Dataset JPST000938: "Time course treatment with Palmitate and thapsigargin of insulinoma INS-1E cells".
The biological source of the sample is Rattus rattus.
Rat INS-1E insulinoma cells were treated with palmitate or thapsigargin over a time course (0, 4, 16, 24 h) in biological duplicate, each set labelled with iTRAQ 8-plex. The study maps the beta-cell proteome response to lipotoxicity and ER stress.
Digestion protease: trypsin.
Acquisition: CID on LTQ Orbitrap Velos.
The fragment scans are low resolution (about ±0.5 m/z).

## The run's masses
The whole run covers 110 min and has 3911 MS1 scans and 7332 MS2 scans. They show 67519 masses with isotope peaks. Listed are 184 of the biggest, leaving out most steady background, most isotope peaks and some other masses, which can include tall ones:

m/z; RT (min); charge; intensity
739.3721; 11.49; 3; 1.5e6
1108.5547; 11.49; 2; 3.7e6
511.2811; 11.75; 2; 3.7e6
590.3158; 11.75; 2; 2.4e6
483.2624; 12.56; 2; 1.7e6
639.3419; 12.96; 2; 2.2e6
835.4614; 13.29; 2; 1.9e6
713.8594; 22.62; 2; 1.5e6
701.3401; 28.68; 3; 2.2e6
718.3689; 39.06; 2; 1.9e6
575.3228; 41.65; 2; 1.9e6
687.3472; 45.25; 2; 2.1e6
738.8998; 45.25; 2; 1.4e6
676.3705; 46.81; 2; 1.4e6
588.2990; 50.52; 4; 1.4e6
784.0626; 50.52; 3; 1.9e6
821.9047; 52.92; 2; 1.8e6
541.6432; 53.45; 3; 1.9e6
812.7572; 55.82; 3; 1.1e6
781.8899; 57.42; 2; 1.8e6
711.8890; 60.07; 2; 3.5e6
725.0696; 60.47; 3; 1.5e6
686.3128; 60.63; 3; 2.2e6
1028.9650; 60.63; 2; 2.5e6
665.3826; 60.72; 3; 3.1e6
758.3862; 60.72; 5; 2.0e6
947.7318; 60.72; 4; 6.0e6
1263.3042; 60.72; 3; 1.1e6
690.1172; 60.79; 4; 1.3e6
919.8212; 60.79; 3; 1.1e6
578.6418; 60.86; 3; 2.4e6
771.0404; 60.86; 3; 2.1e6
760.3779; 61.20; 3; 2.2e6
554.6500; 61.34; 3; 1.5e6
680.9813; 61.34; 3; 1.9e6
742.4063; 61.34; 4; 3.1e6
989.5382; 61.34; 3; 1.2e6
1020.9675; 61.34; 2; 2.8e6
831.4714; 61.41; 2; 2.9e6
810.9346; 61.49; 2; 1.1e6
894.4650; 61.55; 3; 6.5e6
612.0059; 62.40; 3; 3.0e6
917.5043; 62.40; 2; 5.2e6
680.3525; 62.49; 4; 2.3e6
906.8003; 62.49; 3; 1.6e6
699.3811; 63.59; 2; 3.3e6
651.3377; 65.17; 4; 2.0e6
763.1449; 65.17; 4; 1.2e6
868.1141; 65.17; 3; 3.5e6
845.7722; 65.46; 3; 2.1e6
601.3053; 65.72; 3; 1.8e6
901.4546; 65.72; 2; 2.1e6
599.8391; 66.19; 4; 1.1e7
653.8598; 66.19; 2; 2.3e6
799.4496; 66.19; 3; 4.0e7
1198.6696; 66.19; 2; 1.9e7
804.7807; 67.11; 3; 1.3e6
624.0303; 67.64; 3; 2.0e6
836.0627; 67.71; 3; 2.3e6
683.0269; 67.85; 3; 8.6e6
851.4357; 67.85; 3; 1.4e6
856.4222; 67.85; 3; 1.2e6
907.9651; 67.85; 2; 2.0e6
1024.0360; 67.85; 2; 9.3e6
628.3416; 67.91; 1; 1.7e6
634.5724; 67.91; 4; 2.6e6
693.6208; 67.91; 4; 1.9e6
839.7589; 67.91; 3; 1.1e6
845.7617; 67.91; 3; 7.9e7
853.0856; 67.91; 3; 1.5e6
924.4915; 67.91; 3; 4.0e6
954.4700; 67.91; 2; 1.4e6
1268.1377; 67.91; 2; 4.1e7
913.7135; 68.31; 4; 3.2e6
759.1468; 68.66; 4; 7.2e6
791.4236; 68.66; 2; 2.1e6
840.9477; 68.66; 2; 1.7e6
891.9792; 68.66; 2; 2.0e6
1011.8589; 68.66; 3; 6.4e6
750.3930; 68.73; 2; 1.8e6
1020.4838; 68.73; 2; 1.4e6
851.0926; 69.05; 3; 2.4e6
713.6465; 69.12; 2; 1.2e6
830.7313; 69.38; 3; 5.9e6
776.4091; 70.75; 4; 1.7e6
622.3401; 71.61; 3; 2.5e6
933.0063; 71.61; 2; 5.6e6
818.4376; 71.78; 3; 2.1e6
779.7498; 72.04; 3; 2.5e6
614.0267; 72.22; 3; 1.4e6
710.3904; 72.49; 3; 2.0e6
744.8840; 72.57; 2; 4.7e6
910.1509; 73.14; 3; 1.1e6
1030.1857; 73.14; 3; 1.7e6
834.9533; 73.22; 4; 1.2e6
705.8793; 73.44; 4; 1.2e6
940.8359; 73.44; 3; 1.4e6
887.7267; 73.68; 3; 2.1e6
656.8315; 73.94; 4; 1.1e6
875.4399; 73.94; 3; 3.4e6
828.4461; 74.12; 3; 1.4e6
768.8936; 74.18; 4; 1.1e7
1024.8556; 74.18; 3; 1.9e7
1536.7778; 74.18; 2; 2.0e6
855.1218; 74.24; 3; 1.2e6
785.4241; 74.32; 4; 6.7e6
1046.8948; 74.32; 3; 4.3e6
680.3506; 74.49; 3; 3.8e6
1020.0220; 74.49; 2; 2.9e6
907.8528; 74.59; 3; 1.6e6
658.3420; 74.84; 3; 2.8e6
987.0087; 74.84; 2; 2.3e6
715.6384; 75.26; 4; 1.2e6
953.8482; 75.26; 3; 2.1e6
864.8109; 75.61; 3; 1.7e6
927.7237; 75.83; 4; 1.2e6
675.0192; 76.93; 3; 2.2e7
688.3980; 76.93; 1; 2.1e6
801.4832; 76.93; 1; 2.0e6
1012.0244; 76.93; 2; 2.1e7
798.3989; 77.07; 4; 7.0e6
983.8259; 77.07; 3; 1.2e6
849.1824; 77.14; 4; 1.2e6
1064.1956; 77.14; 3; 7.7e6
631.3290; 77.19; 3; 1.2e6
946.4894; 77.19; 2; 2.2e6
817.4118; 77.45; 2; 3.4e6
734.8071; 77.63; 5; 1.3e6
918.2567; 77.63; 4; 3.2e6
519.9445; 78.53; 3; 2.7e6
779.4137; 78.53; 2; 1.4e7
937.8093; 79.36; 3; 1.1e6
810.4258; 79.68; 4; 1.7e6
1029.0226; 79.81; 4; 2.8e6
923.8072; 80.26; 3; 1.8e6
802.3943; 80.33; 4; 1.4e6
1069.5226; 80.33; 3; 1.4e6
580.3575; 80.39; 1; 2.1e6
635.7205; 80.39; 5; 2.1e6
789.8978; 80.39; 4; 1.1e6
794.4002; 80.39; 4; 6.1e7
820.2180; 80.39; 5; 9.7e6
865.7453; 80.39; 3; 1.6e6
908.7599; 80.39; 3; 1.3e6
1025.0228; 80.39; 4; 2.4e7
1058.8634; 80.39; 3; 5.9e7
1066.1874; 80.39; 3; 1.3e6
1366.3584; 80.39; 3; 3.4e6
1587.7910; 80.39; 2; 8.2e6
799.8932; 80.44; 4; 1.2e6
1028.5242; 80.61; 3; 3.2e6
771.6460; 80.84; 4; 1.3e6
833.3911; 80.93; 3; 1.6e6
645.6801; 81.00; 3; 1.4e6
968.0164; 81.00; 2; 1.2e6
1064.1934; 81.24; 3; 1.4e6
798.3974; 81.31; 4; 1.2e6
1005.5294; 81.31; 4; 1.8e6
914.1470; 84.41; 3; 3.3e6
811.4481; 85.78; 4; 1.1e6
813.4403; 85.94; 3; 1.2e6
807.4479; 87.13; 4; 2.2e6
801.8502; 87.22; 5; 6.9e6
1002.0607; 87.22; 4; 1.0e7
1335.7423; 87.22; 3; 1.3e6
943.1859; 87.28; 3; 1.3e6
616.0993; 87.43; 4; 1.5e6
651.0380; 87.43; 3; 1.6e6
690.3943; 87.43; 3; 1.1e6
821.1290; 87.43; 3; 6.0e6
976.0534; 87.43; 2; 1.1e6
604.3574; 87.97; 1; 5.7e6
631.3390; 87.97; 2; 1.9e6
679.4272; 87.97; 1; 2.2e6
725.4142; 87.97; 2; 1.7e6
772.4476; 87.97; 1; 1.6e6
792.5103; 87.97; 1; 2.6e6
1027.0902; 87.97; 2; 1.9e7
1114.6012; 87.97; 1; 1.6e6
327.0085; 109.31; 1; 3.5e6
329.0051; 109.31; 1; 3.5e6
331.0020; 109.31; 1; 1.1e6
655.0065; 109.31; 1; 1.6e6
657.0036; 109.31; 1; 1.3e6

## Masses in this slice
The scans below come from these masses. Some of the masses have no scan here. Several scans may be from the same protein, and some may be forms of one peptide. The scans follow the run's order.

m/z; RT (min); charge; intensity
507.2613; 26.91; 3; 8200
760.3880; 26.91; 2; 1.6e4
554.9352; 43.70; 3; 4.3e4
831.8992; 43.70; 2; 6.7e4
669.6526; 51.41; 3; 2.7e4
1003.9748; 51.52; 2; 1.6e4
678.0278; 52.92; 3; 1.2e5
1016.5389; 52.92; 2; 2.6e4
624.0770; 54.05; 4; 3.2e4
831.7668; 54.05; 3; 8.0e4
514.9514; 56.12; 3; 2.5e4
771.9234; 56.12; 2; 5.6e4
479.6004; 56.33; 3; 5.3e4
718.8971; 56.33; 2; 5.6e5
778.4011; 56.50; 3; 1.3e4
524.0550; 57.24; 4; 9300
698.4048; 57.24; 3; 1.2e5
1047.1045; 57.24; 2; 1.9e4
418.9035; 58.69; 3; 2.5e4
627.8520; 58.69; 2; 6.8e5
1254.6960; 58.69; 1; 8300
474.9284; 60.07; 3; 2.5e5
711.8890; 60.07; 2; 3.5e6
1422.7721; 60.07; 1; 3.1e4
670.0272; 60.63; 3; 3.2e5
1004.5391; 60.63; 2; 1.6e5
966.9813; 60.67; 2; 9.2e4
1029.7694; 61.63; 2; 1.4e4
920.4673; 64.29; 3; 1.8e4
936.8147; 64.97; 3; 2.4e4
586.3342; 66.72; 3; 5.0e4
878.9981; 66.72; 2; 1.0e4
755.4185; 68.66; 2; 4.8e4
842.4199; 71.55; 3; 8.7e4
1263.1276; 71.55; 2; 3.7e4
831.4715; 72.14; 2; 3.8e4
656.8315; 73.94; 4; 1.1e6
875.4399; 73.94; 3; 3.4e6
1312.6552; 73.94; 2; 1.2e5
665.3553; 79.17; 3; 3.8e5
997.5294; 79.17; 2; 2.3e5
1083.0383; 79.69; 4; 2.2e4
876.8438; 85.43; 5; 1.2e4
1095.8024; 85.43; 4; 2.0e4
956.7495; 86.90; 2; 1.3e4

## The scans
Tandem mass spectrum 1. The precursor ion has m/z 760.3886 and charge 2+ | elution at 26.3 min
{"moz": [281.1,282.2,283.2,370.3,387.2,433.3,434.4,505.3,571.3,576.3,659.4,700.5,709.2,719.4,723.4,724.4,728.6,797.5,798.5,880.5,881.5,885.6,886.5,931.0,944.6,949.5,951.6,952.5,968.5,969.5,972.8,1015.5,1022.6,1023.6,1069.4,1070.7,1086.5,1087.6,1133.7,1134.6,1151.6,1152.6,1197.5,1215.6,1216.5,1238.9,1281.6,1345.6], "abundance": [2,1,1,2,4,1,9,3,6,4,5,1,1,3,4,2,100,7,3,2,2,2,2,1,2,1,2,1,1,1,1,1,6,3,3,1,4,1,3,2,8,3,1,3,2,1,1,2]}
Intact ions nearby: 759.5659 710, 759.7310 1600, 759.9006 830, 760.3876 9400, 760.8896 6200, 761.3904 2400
Match: (+304.21)-EAAM(+15.99)PEAIPDR (0.99)
Protein: Erythrocyte membrane protein band 4.1-like 2 (Epb41l2, A0A0G2K162, Rattus norvegicus)
Peaks accounted for: {"387.2": "y3", "434.4": "b1", "505.3": "b2", "571.3": "y5", "576.3": "b3", "723.4": "b4", "797.5": "y7", "798.5": "y7 13C", "944.6": "y8", "1086.5": "y10", "1087.6": "y10 13C", "1133.7": "b8", "1134.6": "b8 13C"}

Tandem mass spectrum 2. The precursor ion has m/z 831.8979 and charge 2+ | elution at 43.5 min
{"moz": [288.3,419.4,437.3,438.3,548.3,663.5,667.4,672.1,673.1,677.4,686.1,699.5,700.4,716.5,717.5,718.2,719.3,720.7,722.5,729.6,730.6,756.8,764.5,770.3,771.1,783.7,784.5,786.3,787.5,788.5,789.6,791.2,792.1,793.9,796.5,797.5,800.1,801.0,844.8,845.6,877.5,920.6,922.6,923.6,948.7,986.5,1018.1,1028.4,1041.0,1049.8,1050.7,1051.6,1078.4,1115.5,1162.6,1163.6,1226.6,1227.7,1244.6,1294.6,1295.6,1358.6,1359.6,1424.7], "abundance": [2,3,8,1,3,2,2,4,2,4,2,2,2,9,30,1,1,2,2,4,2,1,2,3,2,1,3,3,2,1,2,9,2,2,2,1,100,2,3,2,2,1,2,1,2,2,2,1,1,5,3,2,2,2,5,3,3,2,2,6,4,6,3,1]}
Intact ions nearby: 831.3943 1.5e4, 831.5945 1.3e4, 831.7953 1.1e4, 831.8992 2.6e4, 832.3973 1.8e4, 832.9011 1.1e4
Match: (+304.21)-NEESLSM(+15.99)DYVR (0.90)
Protein: Vacuolar protein sorting 13 homolog A (Vps13a, A0A8I5ZVN0, Rattus norvegicus)
Peaks accounted for: {"437.3": "y3", "438.3": "y3 13C", "548.3": "b2", "677.4": "b3", "786.3": "y6", "787.5": "y6 13C", "877.5": "b5", "986.5": "y8"}

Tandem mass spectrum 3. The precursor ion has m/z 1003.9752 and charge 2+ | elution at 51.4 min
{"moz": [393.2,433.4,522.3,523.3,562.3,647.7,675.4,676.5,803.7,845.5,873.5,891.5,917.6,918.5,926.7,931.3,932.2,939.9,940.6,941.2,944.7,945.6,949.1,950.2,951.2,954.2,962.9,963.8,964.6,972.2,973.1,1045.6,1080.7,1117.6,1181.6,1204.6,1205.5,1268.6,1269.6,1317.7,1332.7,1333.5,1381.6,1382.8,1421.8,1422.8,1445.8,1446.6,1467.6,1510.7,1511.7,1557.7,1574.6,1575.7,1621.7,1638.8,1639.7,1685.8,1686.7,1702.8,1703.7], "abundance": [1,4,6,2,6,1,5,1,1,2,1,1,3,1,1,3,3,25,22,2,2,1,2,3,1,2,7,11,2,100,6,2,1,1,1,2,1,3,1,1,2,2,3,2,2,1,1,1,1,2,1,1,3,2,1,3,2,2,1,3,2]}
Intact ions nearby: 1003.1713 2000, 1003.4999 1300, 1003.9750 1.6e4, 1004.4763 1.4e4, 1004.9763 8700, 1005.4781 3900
Match: (+304.21)-QELSTVNM(+15.99)M(+15.99)DEFAR (0.90)
Protein: Guided entry of tail-anchored proteins factor 1 (Get1, Q6P6S5, Rattus norvegicus)
Peaks accounted for: {"433.4": "b1", "522.3": "y4", "523.3": "y4 13C", "562.3": "b2", "675.4": "b3", "676.5": "b3 13C", "931.3": "y7", "944.7": "b6-H2O", "1045.6": "y8", "1332.7": "y11", "1333.5": "y11 13C", "1574.6": "y13", "1575.7": "y13 13C"}

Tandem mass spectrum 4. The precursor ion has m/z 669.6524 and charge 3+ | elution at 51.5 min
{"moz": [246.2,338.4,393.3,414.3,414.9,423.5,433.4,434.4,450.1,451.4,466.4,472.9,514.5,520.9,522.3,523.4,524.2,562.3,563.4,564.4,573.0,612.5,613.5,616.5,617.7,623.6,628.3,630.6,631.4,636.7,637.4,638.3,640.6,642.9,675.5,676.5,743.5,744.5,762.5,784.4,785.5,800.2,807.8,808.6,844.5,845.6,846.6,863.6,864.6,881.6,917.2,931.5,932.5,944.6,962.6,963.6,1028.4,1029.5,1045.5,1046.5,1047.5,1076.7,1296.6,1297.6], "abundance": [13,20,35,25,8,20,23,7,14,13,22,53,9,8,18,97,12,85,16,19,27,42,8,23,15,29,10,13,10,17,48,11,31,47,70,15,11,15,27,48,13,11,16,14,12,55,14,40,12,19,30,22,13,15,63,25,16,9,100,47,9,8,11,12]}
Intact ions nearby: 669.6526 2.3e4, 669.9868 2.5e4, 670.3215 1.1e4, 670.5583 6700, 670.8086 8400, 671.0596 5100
The same neutral mass as scan 3, in a different charge state and at about the same time. Shared peaks include scan 3's b1, b2, b3, y4, y7 and y8.
Match: (+304.21)-QELSTVNM(+15.99)M(+15.99)DEFAR (0.99)
Protein: Guided entry of tail-anchored proteins factor 1 (Get1, Q6P6S5, Rattus norvegicus)
Peaks accounted for: {"246.2": "y2", "393.3": "y3", "433.4": "b1", "434.4": "b1 13C", "466.4": "y7^2+", "522.3": "y4", "523.4": "y8^2+", "562.3": "b2", "563.4": "b2 13C", "573.0": "y9^2+", "612.5": "b8^2+", "623.6": "y10^2+", "637.4": "y5", "638.3": "y5 13C", "675.5": "b3", "676.5": "b3 13C", "743.5": "b10^2+", "744.5": "b4-H2O", "762.5": "b4", "784.4": "y6", "785.5": "y6 13C", "807.8": "b11^2+", "845.6": "b5-H2O", "863.6": "b5", "864.6": "b5 13C", "881.6": "b12^2+", "917.2": "b13^2+", "931.5": "y7", "932.5": "y7 13C", "944.6": "b6-H2O", "962.6": "b6", "963.6": "b6 13C", "1028.4": "y8-NH3", "1029.5": "y8-NH3 13C", "1045.5": "y8", "1046.5": "y8 13C", "1076.7": "b7"}

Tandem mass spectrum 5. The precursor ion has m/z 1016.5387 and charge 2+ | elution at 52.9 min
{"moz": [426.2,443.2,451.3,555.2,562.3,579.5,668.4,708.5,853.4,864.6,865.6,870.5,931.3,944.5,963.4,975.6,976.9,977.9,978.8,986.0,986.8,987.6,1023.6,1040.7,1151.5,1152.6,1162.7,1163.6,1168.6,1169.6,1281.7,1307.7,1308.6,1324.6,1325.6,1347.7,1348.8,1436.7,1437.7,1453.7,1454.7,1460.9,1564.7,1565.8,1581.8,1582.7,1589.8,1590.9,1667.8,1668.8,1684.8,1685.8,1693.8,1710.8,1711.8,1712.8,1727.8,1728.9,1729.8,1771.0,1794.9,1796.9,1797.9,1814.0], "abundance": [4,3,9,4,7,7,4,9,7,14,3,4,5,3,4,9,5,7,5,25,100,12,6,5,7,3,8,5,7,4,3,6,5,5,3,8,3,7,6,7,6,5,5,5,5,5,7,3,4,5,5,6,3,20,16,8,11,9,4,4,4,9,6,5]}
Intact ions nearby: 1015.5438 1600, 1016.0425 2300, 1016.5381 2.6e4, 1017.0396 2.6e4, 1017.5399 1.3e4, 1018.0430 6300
Match: (+304.21)-LC(+57.02)ERIEGMNSSK(+304.21) (0.90)
Protein: TBC1 domain family member 1 (Tbc1d1, A0A8I5ZMX5, Rattus norvegicus)
Peaks accounted for: {"451.3": "y1", "853.4": "y5-NH3", "870.5": "y5", "1151.5": "y8-H2O", "1162.7": "b7", "1163.6": "b7 13C", "1307.7": "y9-H2O", "1436.7": "y10-H2O", "1564.7": "b11-NH3", "1565.8": "b11-NH3 13C", "1581.8": "b11", "1582.7": "b11 13C"}

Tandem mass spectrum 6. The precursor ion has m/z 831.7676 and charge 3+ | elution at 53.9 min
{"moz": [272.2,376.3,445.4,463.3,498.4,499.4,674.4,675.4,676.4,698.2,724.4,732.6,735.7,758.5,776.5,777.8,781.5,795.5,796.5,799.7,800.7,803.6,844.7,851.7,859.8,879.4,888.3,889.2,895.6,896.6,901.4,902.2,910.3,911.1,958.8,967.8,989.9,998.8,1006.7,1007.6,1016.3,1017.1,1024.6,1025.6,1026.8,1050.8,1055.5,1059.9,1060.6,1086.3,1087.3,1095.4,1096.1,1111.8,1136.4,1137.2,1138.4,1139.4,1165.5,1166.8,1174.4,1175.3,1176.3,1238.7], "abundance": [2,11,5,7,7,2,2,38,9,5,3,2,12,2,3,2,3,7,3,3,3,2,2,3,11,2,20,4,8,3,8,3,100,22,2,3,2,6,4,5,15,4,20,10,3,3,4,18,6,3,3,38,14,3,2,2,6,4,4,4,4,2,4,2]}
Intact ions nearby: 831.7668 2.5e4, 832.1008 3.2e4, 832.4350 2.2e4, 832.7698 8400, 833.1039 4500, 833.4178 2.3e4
Match: (+304.21)-ASPDTPPERVDENGPELLPR (0.99)
Protein: Stalled ribosome sensor GCN1 (Gcn1, F1LRI5, Rattus norvegicus)
Peaks accounted for: {"272.2": "y2", "376.3": "b1", "445.4": "b2-H2O", "463.3": "b2", "498.4": "y4", "499.4": "y4 13C", "675.4": "b4", "676.4": "b4 13C", "724.4": "y6", "735.7": "b11^2+", "758.5": "b5-H2O", "776.5": "b5", "781.5": "y7", "859.8": "y15^2+", "895.6": "y8", "896.6": "y8 13C", "901.4": "y16-H2O^2+ or y16-NH3^2+", "910.3": "y16^2+", "998.8": "b16^2+", "1016.3": "y18^2+", "1024.6": "y9", "1025.6": "y9 13C", "1059.9": "y19^2+", "1111.8": "b18^2+"}

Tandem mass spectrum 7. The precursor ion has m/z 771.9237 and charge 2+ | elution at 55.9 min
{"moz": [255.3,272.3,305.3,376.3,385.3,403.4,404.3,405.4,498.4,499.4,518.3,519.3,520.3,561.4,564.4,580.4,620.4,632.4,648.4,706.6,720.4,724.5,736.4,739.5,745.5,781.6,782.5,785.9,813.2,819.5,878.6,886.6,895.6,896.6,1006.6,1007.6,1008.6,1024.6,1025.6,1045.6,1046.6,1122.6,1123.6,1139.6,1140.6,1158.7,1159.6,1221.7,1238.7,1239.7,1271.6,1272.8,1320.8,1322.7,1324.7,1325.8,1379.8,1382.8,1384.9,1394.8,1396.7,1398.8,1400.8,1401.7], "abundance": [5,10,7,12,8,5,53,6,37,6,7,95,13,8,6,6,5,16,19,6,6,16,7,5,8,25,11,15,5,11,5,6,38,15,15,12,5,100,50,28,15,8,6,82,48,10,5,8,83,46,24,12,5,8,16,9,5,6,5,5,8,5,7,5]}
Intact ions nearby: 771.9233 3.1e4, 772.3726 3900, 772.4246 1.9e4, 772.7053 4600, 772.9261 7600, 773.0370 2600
Against scan 6, this peptide measures about 950.45 Da lighter. Shared peaks include scan 6's y2, y4, y6, y7, y8 and y9.
Match: (+304.21)-VDENGPELLPR (0.99)
Protein: Stalled ribosome sensor GCN1 (Gcn1, F1LRI5, Rattus norvegicus)
Peaks accounted for: {"255.3": "y2-NH3", "272.3": "y2", "305.3": "y5-H2O^2+", "376.3": "a1", "385.3": "y3", "404.3": "b1", "405.4": "b1 13C", "498.4": "y4", "499.4": "y4 13C", "519.3": "b2", "520.3": "b2 13C", "561.4": "y10-H2O^2+", "620.4": "a3", "648.4": "b3", "706.6": "y6-H2O", "724.5": "y6", "745.5": "b4-NH3", "781.6": "y7", "782.5": "y7 13C", "819.5": "b5", "878.6": "y8-NH3", "895.6": "y8", "896.6": "y8 13C", "1006.6": "y9-H2O", "1007.6": "y9-H2O 13C", "1024.6": "y9", "1025.6": "y9 13C", "1045.6": "b7", "1046.6": "b7 13C", "1122.6": "y10-NH3", "1123.6": "y10-NH3 13C", "1139.6": "y10", "1140.6": "y10 13C", "1158.7": "b8", "1159.6": "b8 13C", "1271.6": "b9", "1272.8": "b9 13C"}

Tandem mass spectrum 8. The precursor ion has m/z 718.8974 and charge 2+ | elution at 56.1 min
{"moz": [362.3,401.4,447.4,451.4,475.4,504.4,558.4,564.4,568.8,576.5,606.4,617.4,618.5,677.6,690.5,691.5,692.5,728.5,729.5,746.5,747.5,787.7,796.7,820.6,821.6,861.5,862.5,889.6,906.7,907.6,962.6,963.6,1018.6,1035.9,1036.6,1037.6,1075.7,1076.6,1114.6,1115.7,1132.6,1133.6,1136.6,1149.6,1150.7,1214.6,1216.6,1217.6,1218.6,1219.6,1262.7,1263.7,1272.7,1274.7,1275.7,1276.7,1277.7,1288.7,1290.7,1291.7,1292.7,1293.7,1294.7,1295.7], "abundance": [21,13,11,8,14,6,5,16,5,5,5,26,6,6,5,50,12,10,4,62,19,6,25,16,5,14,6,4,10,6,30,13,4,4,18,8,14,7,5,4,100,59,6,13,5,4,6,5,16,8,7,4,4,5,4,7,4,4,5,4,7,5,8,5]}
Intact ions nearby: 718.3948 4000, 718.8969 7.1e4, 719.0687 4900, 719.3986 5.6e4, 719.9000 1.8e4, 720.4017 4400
Match: (+304.21)-GLTDESEILR (0.99)
Protein: HID1 domain containing (Hid1, D4A0C3, Rattus norvegicus)
Peaks accounted for: {"362.3": "b1", "401.4": "y3", "447.4": "a2", "475.4": "b2", "558.4": "b3-H2O", "576.5": "b3", "617.4": "y5", "618.5": "y5 13C", "691.5": "b4", "692.5": "b4 13C", "728.5": "y6-H2O", "746.5": "y6", "747.5": "y6 13C", "820.6": "b5", "821.6": "b5 13C", "861.5": "y7", "862.5": "y7 13C", "889.6": "b6-H2O", "962.6": "y8", "963.6": "y8 13C", "1018.6": "b7-H2O", "1036.6": "b7", "1037.6": "b7 13C", "1075.7": "y9", "1076.6": "y9 13C", "1149.6": "b8", "1150.7": "b8 13C", "1262.7": "b9", "1263.7": "b9 13C"}

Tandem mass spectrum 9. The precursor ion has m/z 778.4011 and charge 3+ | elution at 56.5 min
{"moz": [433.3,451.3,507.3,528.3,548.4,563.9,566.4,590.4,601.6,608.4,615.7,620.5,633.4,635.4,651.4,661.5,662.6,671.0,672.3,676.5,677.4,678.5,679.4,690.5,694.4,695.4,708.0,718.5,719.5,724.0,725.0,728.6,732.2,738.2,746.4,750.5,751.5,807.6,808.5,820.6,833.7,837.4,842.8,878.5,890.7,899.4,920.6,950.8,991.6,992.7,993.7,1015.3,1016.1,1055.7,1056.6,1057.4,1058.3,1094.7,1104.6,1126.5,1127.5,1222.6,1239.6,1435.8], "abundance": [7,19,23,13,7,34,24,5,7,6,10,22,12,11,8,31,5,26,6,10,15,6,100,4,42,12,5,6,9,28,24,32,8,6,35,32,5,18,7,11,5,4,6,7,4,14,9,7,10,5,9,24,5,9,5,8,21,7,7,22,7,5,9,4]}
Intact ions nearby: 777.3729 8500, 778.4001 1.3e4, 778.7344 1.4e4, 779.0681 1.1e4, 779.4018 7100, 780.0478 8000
Match: (+304.21)-QQEM(+15.99)M(+15.99)AALTDAIQDK(+304.21) (0.99)
Protein: Stalled ribosome sensor GCN1 (Gcn1, F1LRI5, Rattus norvegicus)
Peaks accounted for: {"451.3": "y1", "528.3": "b6^2+", "563.9": "b7^2+", "566.4": "y2", "620.5": "b8^2+", "671.0": "b9^2+", "672.3": "b3-H2O", "676.5": "y3-H2O", "677.4": "y3-NH3", "678.5": "y3-NH3 13C", "690.5": "b3", "694.4": "y3", "695.4": "y3 13C", "719.5": "b10-H2O^2+", "728.6": "b10^2+", "807.6": "y4", "808.5": "y4 13C", "820.6": "b12^2+", "837.4": "b4", "878.5": "y5", "993.7": "y6", "1094.7": "y7", "1126.5": "b7", "1127.5": "b7 13C", "1222.6": "b8-NH3", "1239.6": "b8"}

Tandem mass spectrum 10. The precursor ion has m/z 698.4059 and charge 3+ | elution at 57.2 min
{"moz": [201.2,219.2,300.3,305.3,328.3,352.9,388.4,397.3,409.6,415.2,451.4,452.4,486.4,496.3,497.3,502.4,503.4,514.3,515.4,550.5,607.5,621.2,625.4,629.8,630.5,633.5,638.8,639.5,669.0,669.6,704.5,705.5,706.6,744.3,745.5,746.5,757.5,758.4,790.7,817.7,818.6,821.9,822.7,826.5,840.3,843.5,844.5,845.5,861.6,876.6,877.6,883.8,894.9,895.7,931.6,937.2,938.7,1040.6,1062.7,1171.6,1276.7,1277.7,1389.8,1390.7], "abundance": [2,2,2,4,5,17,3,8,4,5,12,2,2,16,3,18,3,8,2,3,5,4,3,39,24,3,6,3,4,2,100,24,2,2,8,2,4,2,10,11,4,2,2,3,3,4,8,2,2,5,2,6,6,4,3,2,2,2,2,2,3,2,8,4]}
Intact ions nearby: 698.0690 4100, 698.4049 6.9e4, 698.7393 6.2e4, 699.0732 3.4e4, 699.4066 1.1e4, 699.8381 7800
Match: (+42.01)-ADVSVDQSK(+304.21)LPGVK(+304.21) (0.99)
Protein: Coiled-coil domain-containing protein 50 (Ccdc50, Q810U0, Rattus norvegicus)
Peaks accounted for: {"201.2": "a2", "300.3": "a3", "328.3": "b3", "352.9": "y4^2+", "397.3": "b4-H2O", "415.2": "b4", "451.4": "y1", "452.4": "y1 13C", "496.3": "b5-H2O", "497.3": "b5-H2O 13C", "514.3": "b5", "515.4": "b5 13C", "550.5": "y2", "607.5": "y3", "629.8": "b9-H2O^2+", "669.0": "y7^2+", "704.5": "y4", "705.5": "y4 13C", "757.5": "b7", "758.4": "b7 13C", "790.7": "y9^2+", "817.7": "y5", "818.6": "y5 13C", "826.5": "b8-H2O", "840.3": "y10^2+", "844.5": "b8", "845.5": "b8 13C", "883.8": "y11^2+", "1276.7": "b9", "1277.7": "b9 13C", "1389.8": "b10", "1390.7": "b10 13C"}

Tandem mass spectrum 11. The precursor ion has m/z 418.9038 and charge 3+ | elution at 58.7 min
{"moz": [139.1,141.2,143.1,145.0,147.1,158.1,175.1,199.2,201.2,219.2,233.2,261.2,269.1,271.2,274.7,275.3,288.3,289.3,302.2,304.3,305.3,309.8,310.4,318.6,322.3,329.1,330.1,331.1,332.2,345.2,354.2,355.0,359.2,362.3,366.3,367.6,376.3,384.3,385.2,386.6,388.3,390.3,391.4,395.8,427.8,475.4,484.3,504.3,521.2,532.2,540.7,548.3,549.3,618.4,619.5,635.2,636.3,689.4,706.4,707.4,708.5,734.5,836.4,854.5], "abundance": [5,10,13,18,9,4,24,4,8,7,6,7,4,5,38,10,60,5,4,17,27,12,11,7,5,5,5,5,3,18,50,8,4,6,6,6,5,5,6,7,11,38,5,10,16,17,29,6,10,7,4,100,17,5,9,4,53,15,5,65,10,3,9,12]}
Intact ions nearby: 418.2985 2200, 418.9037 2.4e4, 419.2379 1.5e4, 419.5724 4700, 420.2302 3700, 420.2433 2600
Match: (+304.21)-TDDAFILR (0.99)
Protein: Clavesin-1 (Clvs1, A6JFQ6, Rattus norvegicus) (or a close relative)
Peaks accounted for: {"158.1": "y1-NH3", "175.1": "y1", "271.2": "y2-NH3", "274.7": "y4^2+", "288.3": "y2", "310.4": "y5^2+", "345.2": "b4-H2O^2+", "354.2": "b4^2+", "427.8": "b5^2+", "475.4": "b6-H2O^2+", "484.3": "b6^2+", "521.2": "b2", "548.3": "y4", "549.3": "y4 13C", "618.4": "b3-H2O", "619.5": "y5", "636.3": "b3", "689.4": "b4-H2O", "707.4": "b4", "708.5": "b4 13C", "734.5": "y6", "836.4": "b5-H2O", "854.5": "b5"}

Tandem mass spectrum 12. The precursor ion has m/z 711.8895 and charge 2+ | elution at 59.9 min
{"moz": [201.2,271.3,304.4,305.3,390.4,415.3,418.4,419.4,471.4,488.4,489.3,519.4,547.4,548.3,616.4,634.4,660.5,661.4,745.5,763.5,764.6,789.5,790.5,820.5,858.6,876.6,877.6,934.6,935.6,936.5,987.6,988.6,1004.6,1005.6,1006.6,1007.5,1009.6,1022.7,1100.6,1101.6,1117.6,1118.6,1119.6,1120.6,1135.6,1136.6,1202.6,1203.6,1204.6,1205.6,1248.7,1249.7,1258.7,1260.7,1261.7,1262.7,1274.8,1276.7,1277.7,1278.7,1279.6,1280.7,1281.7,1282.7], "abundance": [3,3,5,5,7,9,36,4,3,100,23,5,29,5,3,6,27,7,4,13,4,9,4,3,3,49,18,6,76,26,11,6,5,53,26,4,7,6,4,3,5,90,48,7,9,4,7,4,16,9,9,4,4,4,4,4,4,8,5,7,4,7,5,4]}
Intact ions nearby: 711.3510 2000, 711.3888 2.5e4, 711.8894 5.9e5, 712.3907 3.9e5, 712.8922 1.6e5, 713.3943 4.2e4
Match: (+304.21)-LESEGDSLLR (0.99)
Protein: Protein transport protein Sec31A (Sec31a, Q9Z2Q1, Rattus norvegicus)
Peaks accounted for: {"271.3": "y2-NH3", "390.4": "a1", "418.4": "b1", "419.4": "b1 13C", "471.4": "y4-NH3", "488.4": "y4", "489.3": "y4 13C", "519.4": "a2", "547.4": "b2", "548.3": "b2 13C", "616.4": "b3-H2O", "634.4": "b3", "660.5": "y6", "661.4": "y6 13C", "745.5": "b4-H2O", "763.5": "b4", "764.6": "b4 13C", "789.5": "y7", "790.5": "y7 13C", "820.5": "b5", "858.6": "y8-H2O", "876.6": "y8", "877.6": "y8 13C", "935.6": "b6", "936.5": "b6 13C", "987.6": "y9-H2O", "1004.6": "b7-H2O", "1005.6": "y9", "1006.6": "y9 13C", "1022.7": "b7", "1117.6": "b8-H2O", "1135.6": "b8", "1136.6": "b8 13C", "1248.7": "b9", "1249.7": "b9 13C"}

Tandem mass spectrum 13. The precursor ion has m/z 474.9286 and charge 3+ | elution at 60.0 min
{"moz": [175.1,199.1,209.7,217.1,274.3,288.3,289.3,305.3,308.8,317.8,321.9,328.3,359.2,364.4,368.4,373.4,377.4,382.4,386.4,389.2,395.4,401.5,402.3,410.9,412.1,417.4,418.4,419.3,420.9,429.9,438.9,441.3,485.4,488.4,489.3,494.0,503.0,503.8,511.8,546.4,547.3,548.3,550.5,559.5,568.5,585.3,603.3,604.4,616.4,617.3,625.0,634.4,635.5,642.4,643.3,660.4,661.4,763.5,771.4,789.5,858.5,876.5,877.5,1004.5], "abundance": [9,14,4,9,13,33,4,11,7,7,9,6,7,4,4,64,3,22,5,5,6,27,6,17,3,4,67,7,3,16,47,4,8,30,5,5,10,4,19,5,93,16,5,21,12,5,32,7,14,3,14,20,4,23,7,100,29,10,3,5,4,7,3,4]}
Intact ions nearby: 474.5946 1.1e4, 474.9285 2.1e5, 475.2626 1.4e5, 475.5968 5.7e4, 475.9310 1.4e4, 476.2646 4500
The same neutral mass as scan 12, in a different charge state and at about the same time. The peaks in common include that scan's b1, b2, b3, b4, y4, y6, y7 and y8.
Match: (+304.21)-LESEGDSLLR (0.99)
Protein: Protein transport protein Sec31A (Sec31a, Q9Z2Q1, Rattus norvegicus)
Peaks accounted for: {"175.1": "y1", "288.3": "y2", "321.9": "y6-H2O^2+", "382.4": "b4^2+", "395.4": "y7^2+", "401.5": "y3", "402.3": "y3 13C", "410.9": "b5^2+", "418.4": "b1", "419.3": "b1 13C", "429.9": "y8-H2O^2+", "438.9": "y8^2+", "488.4": "y4", "489.3": "y4 13C", "503.0": "b7-H2O^2+ or y9^2+", "511.8": "b7^2+", "547.3": "b2", "548.3": "b2 13C", "559.5": "b8-H2O^2+", "568.5": "b8^2+", "603.3": "y5", "604.4": "y5 13C", "625.0": "b9^2+", "634.4": "b3", "635.5": "b3 13C", "642.4": "y6-H2O", "660.4": "y6", "661.4": "y6 13C", "763.5": "b4", "771.4": "y7-H2O", "789.5": "y7", "858.5": "y8-H2O", "876.5": "y8", "877.5": "y8 13C", "1004.5": "b7-H2O"}

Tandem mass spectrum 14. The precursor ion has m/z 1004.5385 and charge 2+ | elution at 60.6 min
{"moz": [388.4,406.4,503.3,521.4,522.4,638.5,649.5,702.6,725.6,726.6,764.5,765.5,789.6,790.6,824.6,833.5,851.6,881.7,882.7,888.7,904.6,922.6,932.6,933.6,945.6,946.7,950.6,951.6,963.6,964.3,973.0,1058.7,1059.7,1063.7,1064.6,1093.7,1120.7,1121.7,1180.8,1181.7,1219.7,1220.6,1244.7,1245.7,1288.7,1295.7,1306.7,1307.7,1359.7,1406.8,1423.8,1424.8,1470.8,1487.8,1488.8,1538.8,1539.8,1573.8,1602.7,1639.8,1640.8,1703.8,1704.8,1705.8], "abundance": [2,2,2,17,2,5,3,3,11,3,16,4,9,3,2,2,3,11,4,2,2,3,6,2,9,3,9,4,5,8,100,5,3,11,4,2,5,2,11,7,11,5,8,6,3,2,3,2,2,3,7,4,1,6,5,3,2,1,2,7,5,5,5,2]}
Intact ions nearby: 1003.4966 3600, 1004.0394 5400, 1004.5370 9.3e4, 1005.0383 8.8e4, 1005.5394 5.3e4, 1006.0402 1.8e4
Match: (+304.21)-TDQDSVIGVSPAVM(+15.99)IR (0.99)
Protein: MAP kinase-activating death domain protein (Madd, O08873, Rattus norvegicus)
Peaks accounted for: {"406.4": "b1", "503.3": "b2-H2O", "521.4": "b2", "522.4": "b2 13C", "649.5": "b3", "702.6": "y6", "764.5": "b4", "765.5": "b4 13C", "789.6": "y7", "790.6": "y7 13C", "833.5": "b5-H2O", "851.6": "b5", "922.6": "a6", "932.6": "b6-H2O", "945.6": "y9", "946.7": "y9 13C", "950.6": "b6", "951.6": "b6 13C", "1058.7": "y10", "1059.7": "y10 13C", "1063.7": "b7", "1064.6": "b7 13C", "1120.7": "b8", "1121.7": "b8 13C", "1219.7": "b9", "1220.6": "b9 13C", "1244.7": "y12", "1245.7": "y12 13C", "1288.7": "b10-H2O", "1306.7": "b10", "1307.7": "b10 13C", "1487.8": "y14", "1488.8": "y14 13C"}

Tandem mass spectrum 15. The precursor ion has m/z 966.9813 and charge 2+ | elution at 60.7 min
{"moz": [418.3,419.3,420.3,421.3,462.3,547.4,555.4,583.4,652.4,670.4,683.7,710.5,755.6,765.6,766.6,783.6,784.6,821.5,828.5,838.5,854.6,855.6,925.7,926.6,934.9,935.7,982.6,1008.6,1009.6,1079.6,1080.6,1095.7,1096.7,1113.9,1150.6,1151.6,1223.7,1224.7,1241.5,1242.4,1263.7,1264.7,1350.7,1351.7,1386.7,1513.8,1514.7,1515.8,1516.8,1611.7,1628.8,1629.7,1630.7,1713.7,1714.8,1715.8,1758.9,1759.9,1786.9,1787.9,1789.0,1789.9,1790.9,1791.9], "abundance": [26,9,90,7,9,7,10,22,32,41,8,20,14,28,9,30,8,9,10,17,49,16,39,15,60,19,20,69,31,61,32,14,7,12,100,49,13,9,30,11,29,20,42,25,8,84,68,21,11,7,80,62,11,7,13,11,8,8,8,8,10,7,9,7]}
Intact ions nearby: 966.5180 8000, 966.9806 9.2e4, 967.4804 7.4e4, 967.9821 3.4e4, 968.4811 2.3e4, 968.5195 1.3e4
Match: (+304.21)-DYSIAAGLQYEGGER (0.99)
Protein: ubiquitinyl hydrolase 1 (Otud4, A0ABK0LA32, Rattus norvegicus)
Peaks accounted for: {"418.3": "y4", "419.3": "y4 13C", "420.3": "b1", "421.3": "b1 13C", "547.4": "y5", "555.4": "a2", "583.4": "b2", "652.4": "b3-H2O", "670.4": "b3", "710.5": "y6", "755.6": "a4", "765.6": "b4-H2O", "766.6": "b4-H2O 13C", "783.6": "b4", "784.6": "b4 13C", "821.5": "y7-NH3", "838.5": "y7", "854.6": "b5", "855.6": "b5 13C", "925.7": "b6", "926.6": "b6 13C", "982.6": "b7", "1008.6": "y9", "1009.6": "y9 13C", "1079.6": "y10", "1080.6": "y10 13C", "1095.7": "b8", "1096.7": "b8 13C", "1150.6": "y11", "1151.6": "y11 13C", "1223.7": "b9", "1224.7": "b9 13C", "1263.7": "y12", "1264.7": "y12 13C", "1350.7": "y13", "1351.7": "y13 13C", "1386.7": "b10", "1513.8": "y14", "1514.7": "y14 13C", "1758.9": "b14", "1759.9": "b14 13C"}

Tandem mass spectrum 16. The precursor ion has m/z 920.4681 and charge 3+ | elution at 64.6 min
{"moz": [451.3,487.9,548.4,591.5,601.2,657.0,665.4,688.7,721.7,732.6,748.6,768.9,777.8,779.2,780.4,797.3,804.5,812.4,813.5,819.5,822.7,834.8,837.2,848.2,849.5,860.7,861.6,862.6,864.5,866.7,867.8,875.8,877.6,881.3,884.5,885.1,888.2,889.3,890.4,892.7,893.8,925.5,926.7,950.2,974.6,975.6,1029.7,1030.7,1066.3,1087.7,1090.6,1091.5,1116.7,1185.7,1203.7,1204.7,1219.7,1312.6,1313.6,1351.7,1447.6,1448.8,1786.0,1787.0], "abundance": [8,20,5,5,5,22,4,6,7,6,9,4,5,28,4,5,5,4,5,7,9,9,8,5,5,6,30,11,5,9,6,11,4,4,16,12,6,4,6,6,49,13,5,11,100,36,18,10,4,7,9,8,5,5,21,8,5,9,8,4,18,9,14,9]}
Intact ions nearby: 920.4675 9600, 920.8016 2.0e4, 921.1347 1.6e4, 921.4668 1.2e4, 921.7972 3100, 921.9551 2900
Match: (+304.21)-AGSVELPASSPM(+15.99)PQLPPDTLEM(+15.99)R (0.99)
Protein: Ribonuclease P protein subunit p25-like protein (Rpp25l, A6IIW5, Rattus norvegicus)
Peaks accounted for: {"451.3": "y3", "487.9": "y8^2+", "591.5": "a4", "657.0": "y11^2+", "665.4": "y5", "748.6": "b5", "779.2": "y13^2+", "813.5": "y14-H2O^2+", "822.7": "y14^2+", "837.2": "b14^2+", "861.6": "b6", "862.6": "b6 13C", "877.6": "y7", "884.5": "b15-H2O^2+", "893.8": "b15^2+", "950.2": "y17^2+", "974.6": "y8", "975.6": "y8 13C", "1029.7": "b8", "1030.7": "b8 13C", "1087.7": "y9", "1116.7": "b9", "1185.7": "b10-H2O", "1203.7": "b10", "1204.7": "b10 13C", "1219.7": "b21^2+", "1312.6": "y11", "1313.6": "y11 13C", "1447.6": "b12", "1448.8": "b12 13C", "1786.0": "b15", "1787.0": "b15 13C"}

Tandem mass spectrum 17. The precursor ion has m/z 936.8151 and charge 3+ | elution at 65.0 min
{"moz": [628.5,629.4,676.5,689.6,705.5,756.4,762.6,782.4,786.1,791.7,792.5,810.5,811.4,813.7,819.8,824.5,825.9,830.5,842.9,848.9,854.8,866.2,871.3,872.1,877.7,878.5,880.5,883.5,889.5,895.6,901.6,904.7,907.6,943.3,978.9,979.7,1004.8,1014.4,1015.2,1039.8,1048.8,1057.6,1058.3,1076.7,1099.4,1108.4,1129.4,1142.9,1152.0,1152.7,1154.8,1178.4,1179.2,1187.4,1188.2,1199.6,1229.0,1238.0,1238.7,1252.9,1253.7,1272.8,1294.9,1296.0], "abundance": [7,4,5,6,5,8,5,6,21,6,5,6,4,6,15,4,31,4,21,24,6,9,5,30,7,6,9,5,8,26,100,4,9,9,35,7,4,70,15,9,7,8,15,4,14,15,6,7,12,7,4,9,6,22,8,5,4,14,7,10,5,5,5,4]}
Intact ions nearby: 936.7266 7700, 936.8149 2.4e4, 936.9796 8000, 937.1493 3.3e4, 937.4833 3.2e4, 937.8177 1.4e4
Match: (+304.21)-ATIVSVEDW(+31.99)DK(+304.21)AASTSATSSAA (0.25)
Protein: E3 ubiquitin-protein ligase RNF123 (Rnf123, D3ZXK7, Rattus norvegicus), if the peptide is right
Peaks accounted for: {"689.6": "b4", "782.4": "y9", "943.3": "b11^2+", "978.9": "b12^2+", "1014.4": "b13^2+", "1057.6": "b14^2+", "1108.4": "b15^2+", "1152.0": "b16^2+", "1187.4": "b17^2+", "1238.0": "b18^2+"}

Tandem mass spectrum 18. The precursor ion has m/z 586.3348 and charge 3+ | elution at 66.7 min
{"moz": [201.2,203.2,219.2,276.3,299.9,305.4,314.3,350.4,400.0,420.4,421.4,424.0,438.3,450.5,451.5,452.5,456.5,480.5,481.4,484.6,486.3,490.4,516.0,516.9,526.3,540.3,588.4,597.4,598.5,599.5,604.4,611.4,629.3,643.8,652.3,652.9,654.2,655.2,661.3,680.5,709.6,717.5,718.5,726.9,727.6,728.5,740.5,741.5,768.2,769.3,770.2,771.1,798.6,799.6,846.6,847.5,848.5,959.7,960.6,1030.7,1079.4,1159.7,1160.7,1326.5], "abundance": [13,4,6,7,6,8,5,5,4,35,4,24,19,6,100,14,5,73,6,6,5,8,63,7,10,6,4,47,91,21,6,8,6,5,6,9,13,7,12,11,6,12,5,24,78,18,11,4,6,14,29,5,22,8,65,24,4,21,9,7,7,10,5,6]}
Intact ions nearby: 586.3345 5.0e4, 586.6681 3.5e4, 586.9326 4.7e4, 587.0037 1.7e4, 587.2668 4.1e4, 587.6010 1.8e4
Match: (+304.21)-DPSLELAEFK(+304.21) (0.99)
Protein: Vacuolar protein sorting 13 homolog A (Vps13a, A0A8I5ZVN0, Rattus norvegicus)
Peaks accounted for: {"299.9": "y2^2+", "400.0": "y4^2+", "420.4": "b1", "421.4": "b1 13C", "424.0": "b5^2+", "451.5": "y1", "452.5": "y1 13C", "456.5": "y5^2+", "480.5": "b6^2+", "516.0": "b7^2+", "598.5": "y2", "599.5": "y2 13C", "604.4": "b3", "654.2": "b9^2+", "709.6": "y3-H2O", "717.5": "b4", "718.5": "b4 13C", "727.6": "y3", "728.5": "y3 13C", "798.6": "y4", "799.6": "y4 13C", "846.6": "b5", "847.5": "b5 13C", "959.7": "b6", "960.6": "b6 13C", "1030.7": "b7", "1159.7": "b8", "1160.7": "b8 13C"}

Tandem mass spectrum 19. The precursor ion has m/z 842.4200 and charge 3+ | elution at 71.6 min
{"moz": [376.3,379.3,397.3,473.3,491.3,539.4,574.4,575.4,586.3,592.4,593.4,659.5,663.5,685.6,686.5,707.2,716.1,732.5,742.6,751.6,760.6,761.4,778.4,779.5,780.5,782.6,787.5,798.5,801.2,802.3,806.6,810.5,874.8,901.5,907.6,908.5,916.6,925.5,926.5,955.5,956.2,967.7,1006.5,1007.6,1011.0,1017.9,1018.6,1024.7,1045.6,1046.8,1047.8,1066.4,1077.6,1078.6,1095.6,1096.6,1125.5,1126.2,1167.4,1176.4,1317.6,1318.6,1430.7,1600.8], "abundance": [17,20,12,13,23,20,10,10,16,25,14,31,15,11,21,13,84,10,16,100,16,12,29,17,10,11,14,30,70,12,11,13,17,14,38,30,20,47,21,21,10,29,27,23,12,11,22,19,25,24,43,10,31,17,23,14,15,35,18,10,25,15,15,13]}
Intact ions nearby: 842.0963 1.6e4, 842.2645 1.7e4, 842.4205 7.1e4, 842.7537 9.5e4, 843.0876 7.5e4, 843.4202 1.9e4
Match: (+304.21)-AYFTEESGQIAVFDATNTTR (0.99)
Protein: 6-phosphofructo-2-kinase/fructose-2,6-bisphosphatase 2 (Pfkfb2, Q9JJH5, Rattus norvegicus)
Peaks accounted for: {"376.3": "b1", "473.3": "y4-H2O", "491.3": "y4", "539.4": "b2", "574.4": "y5-H2O", "592.4": "y5", "659.5": "b9^2+", "663.5": "y6", "686.5": "b3", "716.1": "b10^2+", "742.6": "b11-H2O^2+", "751.6": "b11^2+", "778.4": "y7", "779.5": "y7 13C", "787.5": "b4", "801.2": "b12^2+", "874.8": "b13^2+", "916.6": "b5", "925.5": "y8", "926.5": "y8 13C", "967.7": "b15^2+", "1006.5": "y9-H2O", "1024.7": "y9", "1045.6": "b6", "1095.6": "y10", "1096.6": "y10 13C", "1125.5": "b18^2+", "1167.4": "b19-H2O^2+", "1176.4": "b19^2+", "1317.6": "b9", "1318.6": "b9 13C", "1430.7": "b10", "1600.8": "b12"}

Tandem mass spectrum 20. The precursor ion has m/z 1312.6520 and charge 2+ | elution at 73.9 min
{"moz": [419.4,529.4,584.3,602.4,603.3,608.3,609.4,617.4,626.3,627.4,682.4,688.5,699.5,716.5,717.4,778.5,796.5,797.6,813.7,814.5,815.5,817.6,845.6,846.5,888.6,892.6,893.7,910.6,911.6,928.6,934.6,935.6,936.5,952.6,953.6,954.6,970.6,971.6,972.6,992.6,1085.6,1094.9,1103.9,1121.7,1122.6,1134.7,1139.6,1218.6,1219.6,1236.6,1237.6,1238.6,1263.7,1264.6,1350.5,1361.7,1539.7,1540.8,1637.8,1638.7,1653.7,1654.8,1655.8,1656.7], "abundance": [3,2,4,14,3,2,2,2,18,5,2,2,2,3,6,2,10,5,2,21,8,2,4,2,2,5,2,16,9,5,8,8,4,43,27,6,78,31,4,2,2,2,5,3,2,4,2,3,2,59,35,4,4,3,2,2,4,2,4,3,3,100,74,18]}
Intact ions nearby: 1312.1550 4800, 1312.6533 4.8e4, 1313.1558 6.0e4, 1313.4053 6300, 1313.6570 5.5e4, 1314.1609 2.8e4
Match: (+304.21)-NPPGFAFVEFEDPRDAADAVR (0.90)
Protein: Serine/arginine-rich splicing factor 3 (Srsf3, Q0ZFS8, Rattus norvegicus)
Peaks accounted for: {"419.4": "b1", "584.3": "y6-H2O", "602.4": "y6", "603.3": "y6 13C", "699.5": "y7-H2O", "717.4": "y7", "817.6": "b5", "888.6": "b6", "952.6": "y9-H2O", "970.6": "y9", "971.6": "y9 13C", "1085.6": "y10", "1103.9": "y20^2+", "1134.7": "b8", "1263.7": "b9", "1264.6": "b9 13C", "1361.7": "y12", "1539.7": "b11", "1540.8": "b11 13C", "1637.8": "b12-NH3", "1638.7": "b12-NH3 13C", "1654.8": "b12", "1655.8": "b12 13C"}

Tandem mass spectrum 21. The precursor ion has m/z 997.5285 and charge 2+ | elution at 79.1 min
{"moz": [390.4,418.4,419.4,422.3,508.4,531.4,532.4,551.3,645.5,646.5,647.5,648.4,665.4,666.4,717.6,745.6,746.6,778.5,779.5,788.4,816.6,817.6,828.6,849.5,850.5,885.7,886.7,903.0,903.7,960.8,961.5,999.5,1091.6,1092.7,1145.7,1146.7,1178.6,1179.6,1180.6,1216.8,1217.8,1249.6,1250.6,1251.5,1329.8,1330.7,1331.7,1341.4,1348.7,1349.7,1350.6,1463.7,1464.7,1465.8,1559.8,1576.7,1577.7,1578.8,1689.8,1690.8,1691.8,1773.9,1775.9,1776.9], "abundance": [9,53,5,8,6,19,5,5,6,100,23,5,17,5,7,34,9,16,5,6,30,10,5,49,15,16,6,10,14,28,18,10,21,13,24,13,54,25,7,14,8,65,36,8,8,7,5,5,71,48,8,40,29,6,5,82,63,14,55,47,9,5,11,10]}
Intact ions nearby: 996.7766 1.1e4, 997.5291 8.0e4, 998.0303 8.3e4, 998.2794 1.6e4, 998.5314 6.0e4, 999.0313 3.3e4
Match: (+304.21)-ILDVASLEALNEC(+57.02)SR (0.99)
Protein: Stalled ribosome sensor GCN1 (Gcn1, F1LRI5, Rattus norvegicus)
Peaks accounted for: {"390.4": "a1", "418.4": "b1", "419.4": "b1 13C", "422.3": "y3", "531.4": "b2", "532.4": "b2 13C", "551.3": "y4", "646.5": "b3", "647.5": "b3 13C", "665.4": "y5", "666.4": "y5 13C", "717.6": "a4", "745.6": "b4", "746.6": "b4 13C", "778.5": "y6", "779.5": "y6 13C", "816.6": "b5", "817.6": "b5 13C", "849.5": "y7", "850.5": "y7 13C", "885.7": "b6-H2O", "886.7": "b6-H2O 13C", "903.7": "b6", "1091.6": "y9", "1092.7": "y9 13C", "1145.7": "b8", "1146.7": "b8 13C", "1178.6": "y10", "1179.6": "y10 13C", "1216.8": "b9", "1217.8": "b9 13C", "1249.6": "y11", "1250.6": "y11 13C", "1329.8": "b10", "1348.7": "y12", "1349.7": "y12 13C", "1463.7": "y13", "1464.7": "y13 13C", "1559.8": "y14-NH3", "1576.7": "y14", "1577.7": "y14 13C"}

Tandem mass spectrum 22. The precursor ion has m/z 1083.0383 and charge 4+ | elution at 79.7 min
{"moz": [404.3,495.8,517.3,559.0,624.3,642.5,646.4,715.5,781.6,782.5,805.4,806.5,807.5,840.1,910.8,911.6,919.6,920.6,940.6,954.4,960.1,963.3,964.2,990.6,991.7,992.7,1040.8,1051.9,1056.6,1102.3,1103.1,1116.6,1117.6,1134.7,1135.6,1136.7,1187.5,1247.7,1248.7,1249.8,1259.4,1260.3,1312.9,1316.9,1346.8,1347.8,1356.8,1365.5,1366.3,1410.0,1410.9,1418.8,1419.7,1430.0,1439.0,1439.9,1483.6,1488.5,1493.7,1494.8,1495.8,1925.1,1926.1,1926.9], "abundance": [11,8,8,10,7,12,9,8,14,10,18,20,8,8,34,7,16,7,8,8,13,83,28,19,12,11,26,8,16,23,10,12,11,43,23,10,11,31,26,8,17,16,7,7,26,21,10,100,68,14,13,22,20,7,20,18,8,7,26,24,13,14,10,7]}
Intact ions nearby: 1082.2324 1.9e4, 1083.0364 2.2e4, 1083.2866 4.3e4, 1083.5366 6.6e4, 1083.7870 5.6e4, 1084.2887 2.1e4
Match: (+304.21)-VLEC(+57.02)LASGIVM(+15.99)PDGSGIYDP(+15.99)C(+57.02)EK(+304.21)EATDAIGHLDR (0.30) or (+304.21)-VLEC(+57.02)LASGIVM(+15.99)P(+15.99)DGSGIYDPC(+57.02)EK(+304.21)EATDAIGHLDR (0.05)
These differ only in where the modification sits.
Protein: Interleukin enhancer-binding factor 3 (Ilf3, Q9JIL3, Rattus norvegicus), if the peptide is right
Peaks accounted for (top candidate): {"404.3": "b1", "495.8": "b6^2+", "517.3": "b2", "624.3": "b9^2+", "646.4": "b3", "781.6": "y7", "806.5": "b4", "807.5": "b4 13C", "919.6": "b5", "920.6": "b5 13C", "960.1": "y14^2+", "990.6": "b6", "991.7": "b6 13C", "1116.6": "b8-H2O", "1117.6": "b8-H2O 13C", "1134.7": "b8", "1135.6": "b8 13C", "1247.7": "b9", "1248.7": "b9 13C", "1312.9": "y21^2+", "1346.8": "b10", "1347.8": "b10 13C", "1418.8": "y23^2+", "1493.7": "b11", "1494.8": "b11 13C"}

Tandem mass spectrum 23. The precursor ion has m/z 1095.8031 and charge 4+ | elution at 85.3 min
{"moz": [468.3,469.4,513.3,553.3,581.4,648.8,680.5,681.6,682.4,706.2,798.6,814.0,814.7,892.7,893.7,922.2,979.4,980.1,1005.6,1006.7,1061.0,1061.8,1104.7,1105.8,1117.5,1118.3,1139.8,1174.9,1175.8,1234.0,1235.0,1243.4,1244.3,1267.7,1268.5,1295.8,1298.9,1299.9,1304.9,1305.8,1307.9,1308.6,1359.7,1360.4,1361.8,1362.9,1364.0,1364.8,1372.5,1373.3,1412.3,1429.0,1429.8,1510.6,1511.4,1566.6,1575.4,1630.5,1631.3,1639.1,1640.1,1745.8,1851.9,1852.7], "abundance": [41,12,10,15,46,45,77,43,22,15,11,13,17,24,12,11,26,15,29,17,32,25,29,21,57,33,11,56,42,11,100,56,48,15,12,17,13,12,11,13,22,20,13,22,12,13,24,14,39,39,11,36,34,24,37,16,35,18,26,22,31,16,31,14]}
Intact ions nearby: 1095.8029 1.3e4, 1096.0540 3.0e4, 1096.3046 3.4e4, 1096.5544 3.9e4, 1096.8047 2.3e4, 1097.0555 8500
Match: (+304.21)-YLVPDLVQEYIEEHDLYNSESEDRNAGVTLAPLQR (0.99)
Protein: Nicotinamide-nucleotide adenylyltransferase (Nmnat1, A0A8I6ANE3, Rattus norvegicus)
Peaks accounted for: {"468.3": "b1", "469.4": "b1 13C", "513.3": "y4", "581.4": "b2", "680.5": "b3", "681.6": "b3 13C", "706.2": "y13^2+", "798.6": "y7", "814.0": "y15^2+", "892.7": "b5", "893.7": "b5 13C", "922.2": "y17^2+", "979.4": "y18^2+", "1005.6": "b6", "1006.7": "b6 13C", "1061.0": "y19^2+", "1104.7": "b7", "1105.8": "b7 13C", "1117.5": "y20^2+", "1139.8": "y11", "1174.9": "y21^2+", "1243.4": "y22^2+", "1267.7": "y33^3+", "1295.8": "y12", "1307.9": "y23^2+", "1360.4": "b33^3+", "1361.8": "b9", "1372.5": "y24^2+", "1412.3": "b21-H2O^2+", "1429.0": "y25^2+", "1510.6": "y26^2+", "1639.1": "y28^2+"}

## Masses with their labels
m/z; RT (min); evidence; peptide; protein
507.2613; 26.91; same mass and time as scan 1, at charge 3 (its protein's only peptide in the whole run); (+304.21)-EAAM(+15.99)PEAIPDR; Epb41l2 (rests on one peptide)
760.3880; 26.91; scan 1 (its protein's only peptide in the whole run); (+304.21)-EAAM(+15.99)PEAIPDR; Epb41l2 (rests on one peptide)
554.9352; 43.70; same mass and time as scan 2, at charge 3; (+304.21)-NEESLSM(+15.99)DYVR; Vps13a
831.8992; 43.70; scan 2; (+304.21)-NEESLSM(+15.99)DYVR; Vps13a
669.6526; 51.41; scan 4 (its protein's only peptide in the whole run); (+304.21)-QELSTVNM(+15.99)M(+15.99)DEFAR; Get1 (rests on one peptide)
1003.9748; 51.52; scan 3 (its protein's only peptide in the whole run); (+304.21)-QELSTVNM(+15.99)M(+15.99)DEFAR; Get1 (rests on one peptide)
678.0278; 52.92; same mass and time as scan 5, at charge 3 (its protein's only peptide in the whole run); (+304.21)-LC(+57.02)ERIEGMNSSK(+304.21); Tbc1d1 (rests on one peptide)
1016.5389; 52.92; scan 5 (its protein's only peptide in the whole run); (+304.21)-LC(+57.02)ERIEGMNSSK(+304.21); Tbc1d1 (rests on one peptide)
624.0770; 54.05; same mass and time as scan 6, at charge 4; (+304.21)-ASPDTPPERVDENGPELLPR; Gcn1
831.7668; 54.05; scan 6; (+304.21)-ASPDTPPERVDENGPELLPR; Gcn1
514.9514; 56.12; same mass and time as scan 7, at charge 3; (+304.21)-VDENGPELLPR; Gcn1
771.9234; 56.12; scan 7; (+304.21)-VDENGPELLPR; Gcn1
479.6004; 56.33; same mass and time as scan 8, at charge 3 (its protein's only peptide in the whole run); (+304.21)-GLTDESEILR; Hid1 (rests on one peptide)
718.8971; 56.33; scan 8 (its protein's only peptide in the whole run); (+304.21)-GLTDESEILR; Hid1 (rests on one peptide)
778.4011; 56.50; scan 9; (+304.21)-QQEM(+15.99)M(+15.99)AALTDAIQDK(+304.21); Gcn1
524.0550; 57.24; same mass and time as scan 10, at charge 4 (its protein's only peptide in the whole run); (+42.01)-ADVSVDQSK(+304.21)LPGVK(+304.21); Ccdc50 (rests on one peptide)
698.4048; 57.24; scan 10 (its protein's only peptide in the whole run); (+42.01)-ADVSVDQSK(+304.21)LPGVK(+304.21); Ccdc50 (rests on one peptide)
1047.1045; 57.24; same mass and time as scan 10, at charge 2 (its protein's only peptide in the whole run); (+42.01)-ADVSVDQSK(+304.21)LPGVK(+304.21); Ccdc50 (rests on one peptide)
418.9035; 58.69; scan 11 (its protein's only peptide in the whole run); (+304.21)-TDDAFILR; Clvs1 (or a close relative) (rests on one peptide)
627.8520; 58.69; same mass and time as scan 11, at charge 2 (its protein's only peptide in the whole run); (+304.21)-TDDAFILR; Clvs1 (or a close relative) (rests on one peptide)
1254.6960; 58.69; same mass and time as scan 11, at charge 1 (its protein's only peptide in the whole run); (+304.21)-TDDAFILR; Clvs1 (or a close relative) (rests on one peptide)
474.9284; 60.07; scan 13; (+304.21)-LESEGDSLLR; Sec31a
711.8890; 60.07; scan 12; (+304.21)-LESEGDSLLR; Sec31a
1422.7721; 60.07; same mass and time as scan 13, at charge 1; (+304.21)-LESEGDSLLR; Sec31a
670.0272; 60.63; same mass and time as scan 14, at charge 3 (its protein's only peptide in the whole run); (+304.21)-TDQDSVIGVSPAVM(+15.99)IR; Madd (rests on one peptide)
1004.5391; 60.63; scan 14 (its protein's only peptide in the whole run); (+304.21)-TDQDSVIGVSPAVM(+15.99)IR; Madd (rests on one peptide)
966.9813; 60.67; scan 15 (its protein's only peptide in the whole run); (+304.21)-DYSIAAGLQYEGGER; Otud4 (rests on one peptide)
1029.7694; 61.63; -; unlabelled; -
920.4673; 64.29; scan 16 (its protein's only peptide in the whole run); (+304.21)-AGSVELPASSPM(+15.99)PQLPPDTLEM(+15.99)R; Rpp25l (rests on one peptide)
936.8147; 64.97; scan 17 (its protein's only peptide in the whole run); (+304.21)-ATIVSVEDW(+31.99)DK(+304.21)AASTSATSSAA (only a guess); Rnf123, if the peptide is right (rests on one peptide)
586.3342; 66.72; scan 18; (+304.21)-DPSLELAEFK(+304.21); Vps13a
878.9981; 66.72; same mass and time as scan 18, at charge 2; (+304.21)-DPSLELAEFK(+304.21); Vps13a
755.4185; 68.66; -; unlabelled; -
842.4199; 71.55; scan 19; (+304.21)-AYFTEESGQIAVFDATNTTR; Pfkfb2
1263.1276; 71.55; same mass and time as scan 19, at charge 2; (+304.21)-AYFTEESGQIAVFDATNTTR; Pfkfb2
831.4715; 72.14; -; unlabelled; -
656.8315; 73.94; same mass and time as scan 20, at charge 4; (+304.21)-NPPGFAFVEFEDPRDAADAVR; Srsf3
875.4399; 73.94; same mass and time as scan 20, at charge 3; (+304.21)-NPPGFAFVEFEDPRDAADAVR; Srsf3
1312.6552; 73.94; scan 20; (+304.21)-NPPGFAFVEFEDPRDAADAVR; Srsf3
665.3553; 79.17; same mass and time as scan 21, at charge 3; (+304.21)-ILDVASLEALNEC(+57.02)SR; Gcn1
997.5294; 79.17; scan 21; (+304.21)-ILDVASLEALNEC(+57.02)SR; Gcn1
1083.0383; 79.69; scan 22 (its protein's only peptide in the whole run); (+304.21)-VLEC(+57.02)LASGIVM(+15.99)PDGSGIYDP(+15.99)C(+57.02)EK(+304.21)EATDAIGHLDR (only a guess); Ilf3, if the peptide is right (rests on one peptide)
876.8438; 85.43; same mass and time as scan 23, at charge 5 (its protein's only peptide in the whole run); (+304.21)-YLVPDLVQEYIEEHDLYNSESEDRNAGVTLAPLQR; Nmnat1 (rests on one peptide)
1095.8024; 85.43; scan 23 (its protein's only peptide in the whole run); (+304.21)-YLVPDLVQEYIEEHDLYNSESEDRNAGVTLAPLQR; Nmnat1 (rests on one peptide)
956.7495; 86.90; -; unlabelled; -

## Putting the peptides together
- Scans 2 and 18: 2 peptides of Vacuolar protein sorting 13 homolog A (Vps13a, A0A8I5ZVN0, Rattus norvegicus). These scans cover residues 1416-1425 and 1904-1914 of its 3456 residues.
- Scans 6, 7, 9 and 21: 4 peptides of Stalled ribosome sensor GCN1 (Gcn1, F1LRI5, Rattus norvegicus). These scans cover residues 1018-1037, 1415-1429 and 2635-2649 of its 2671 residues.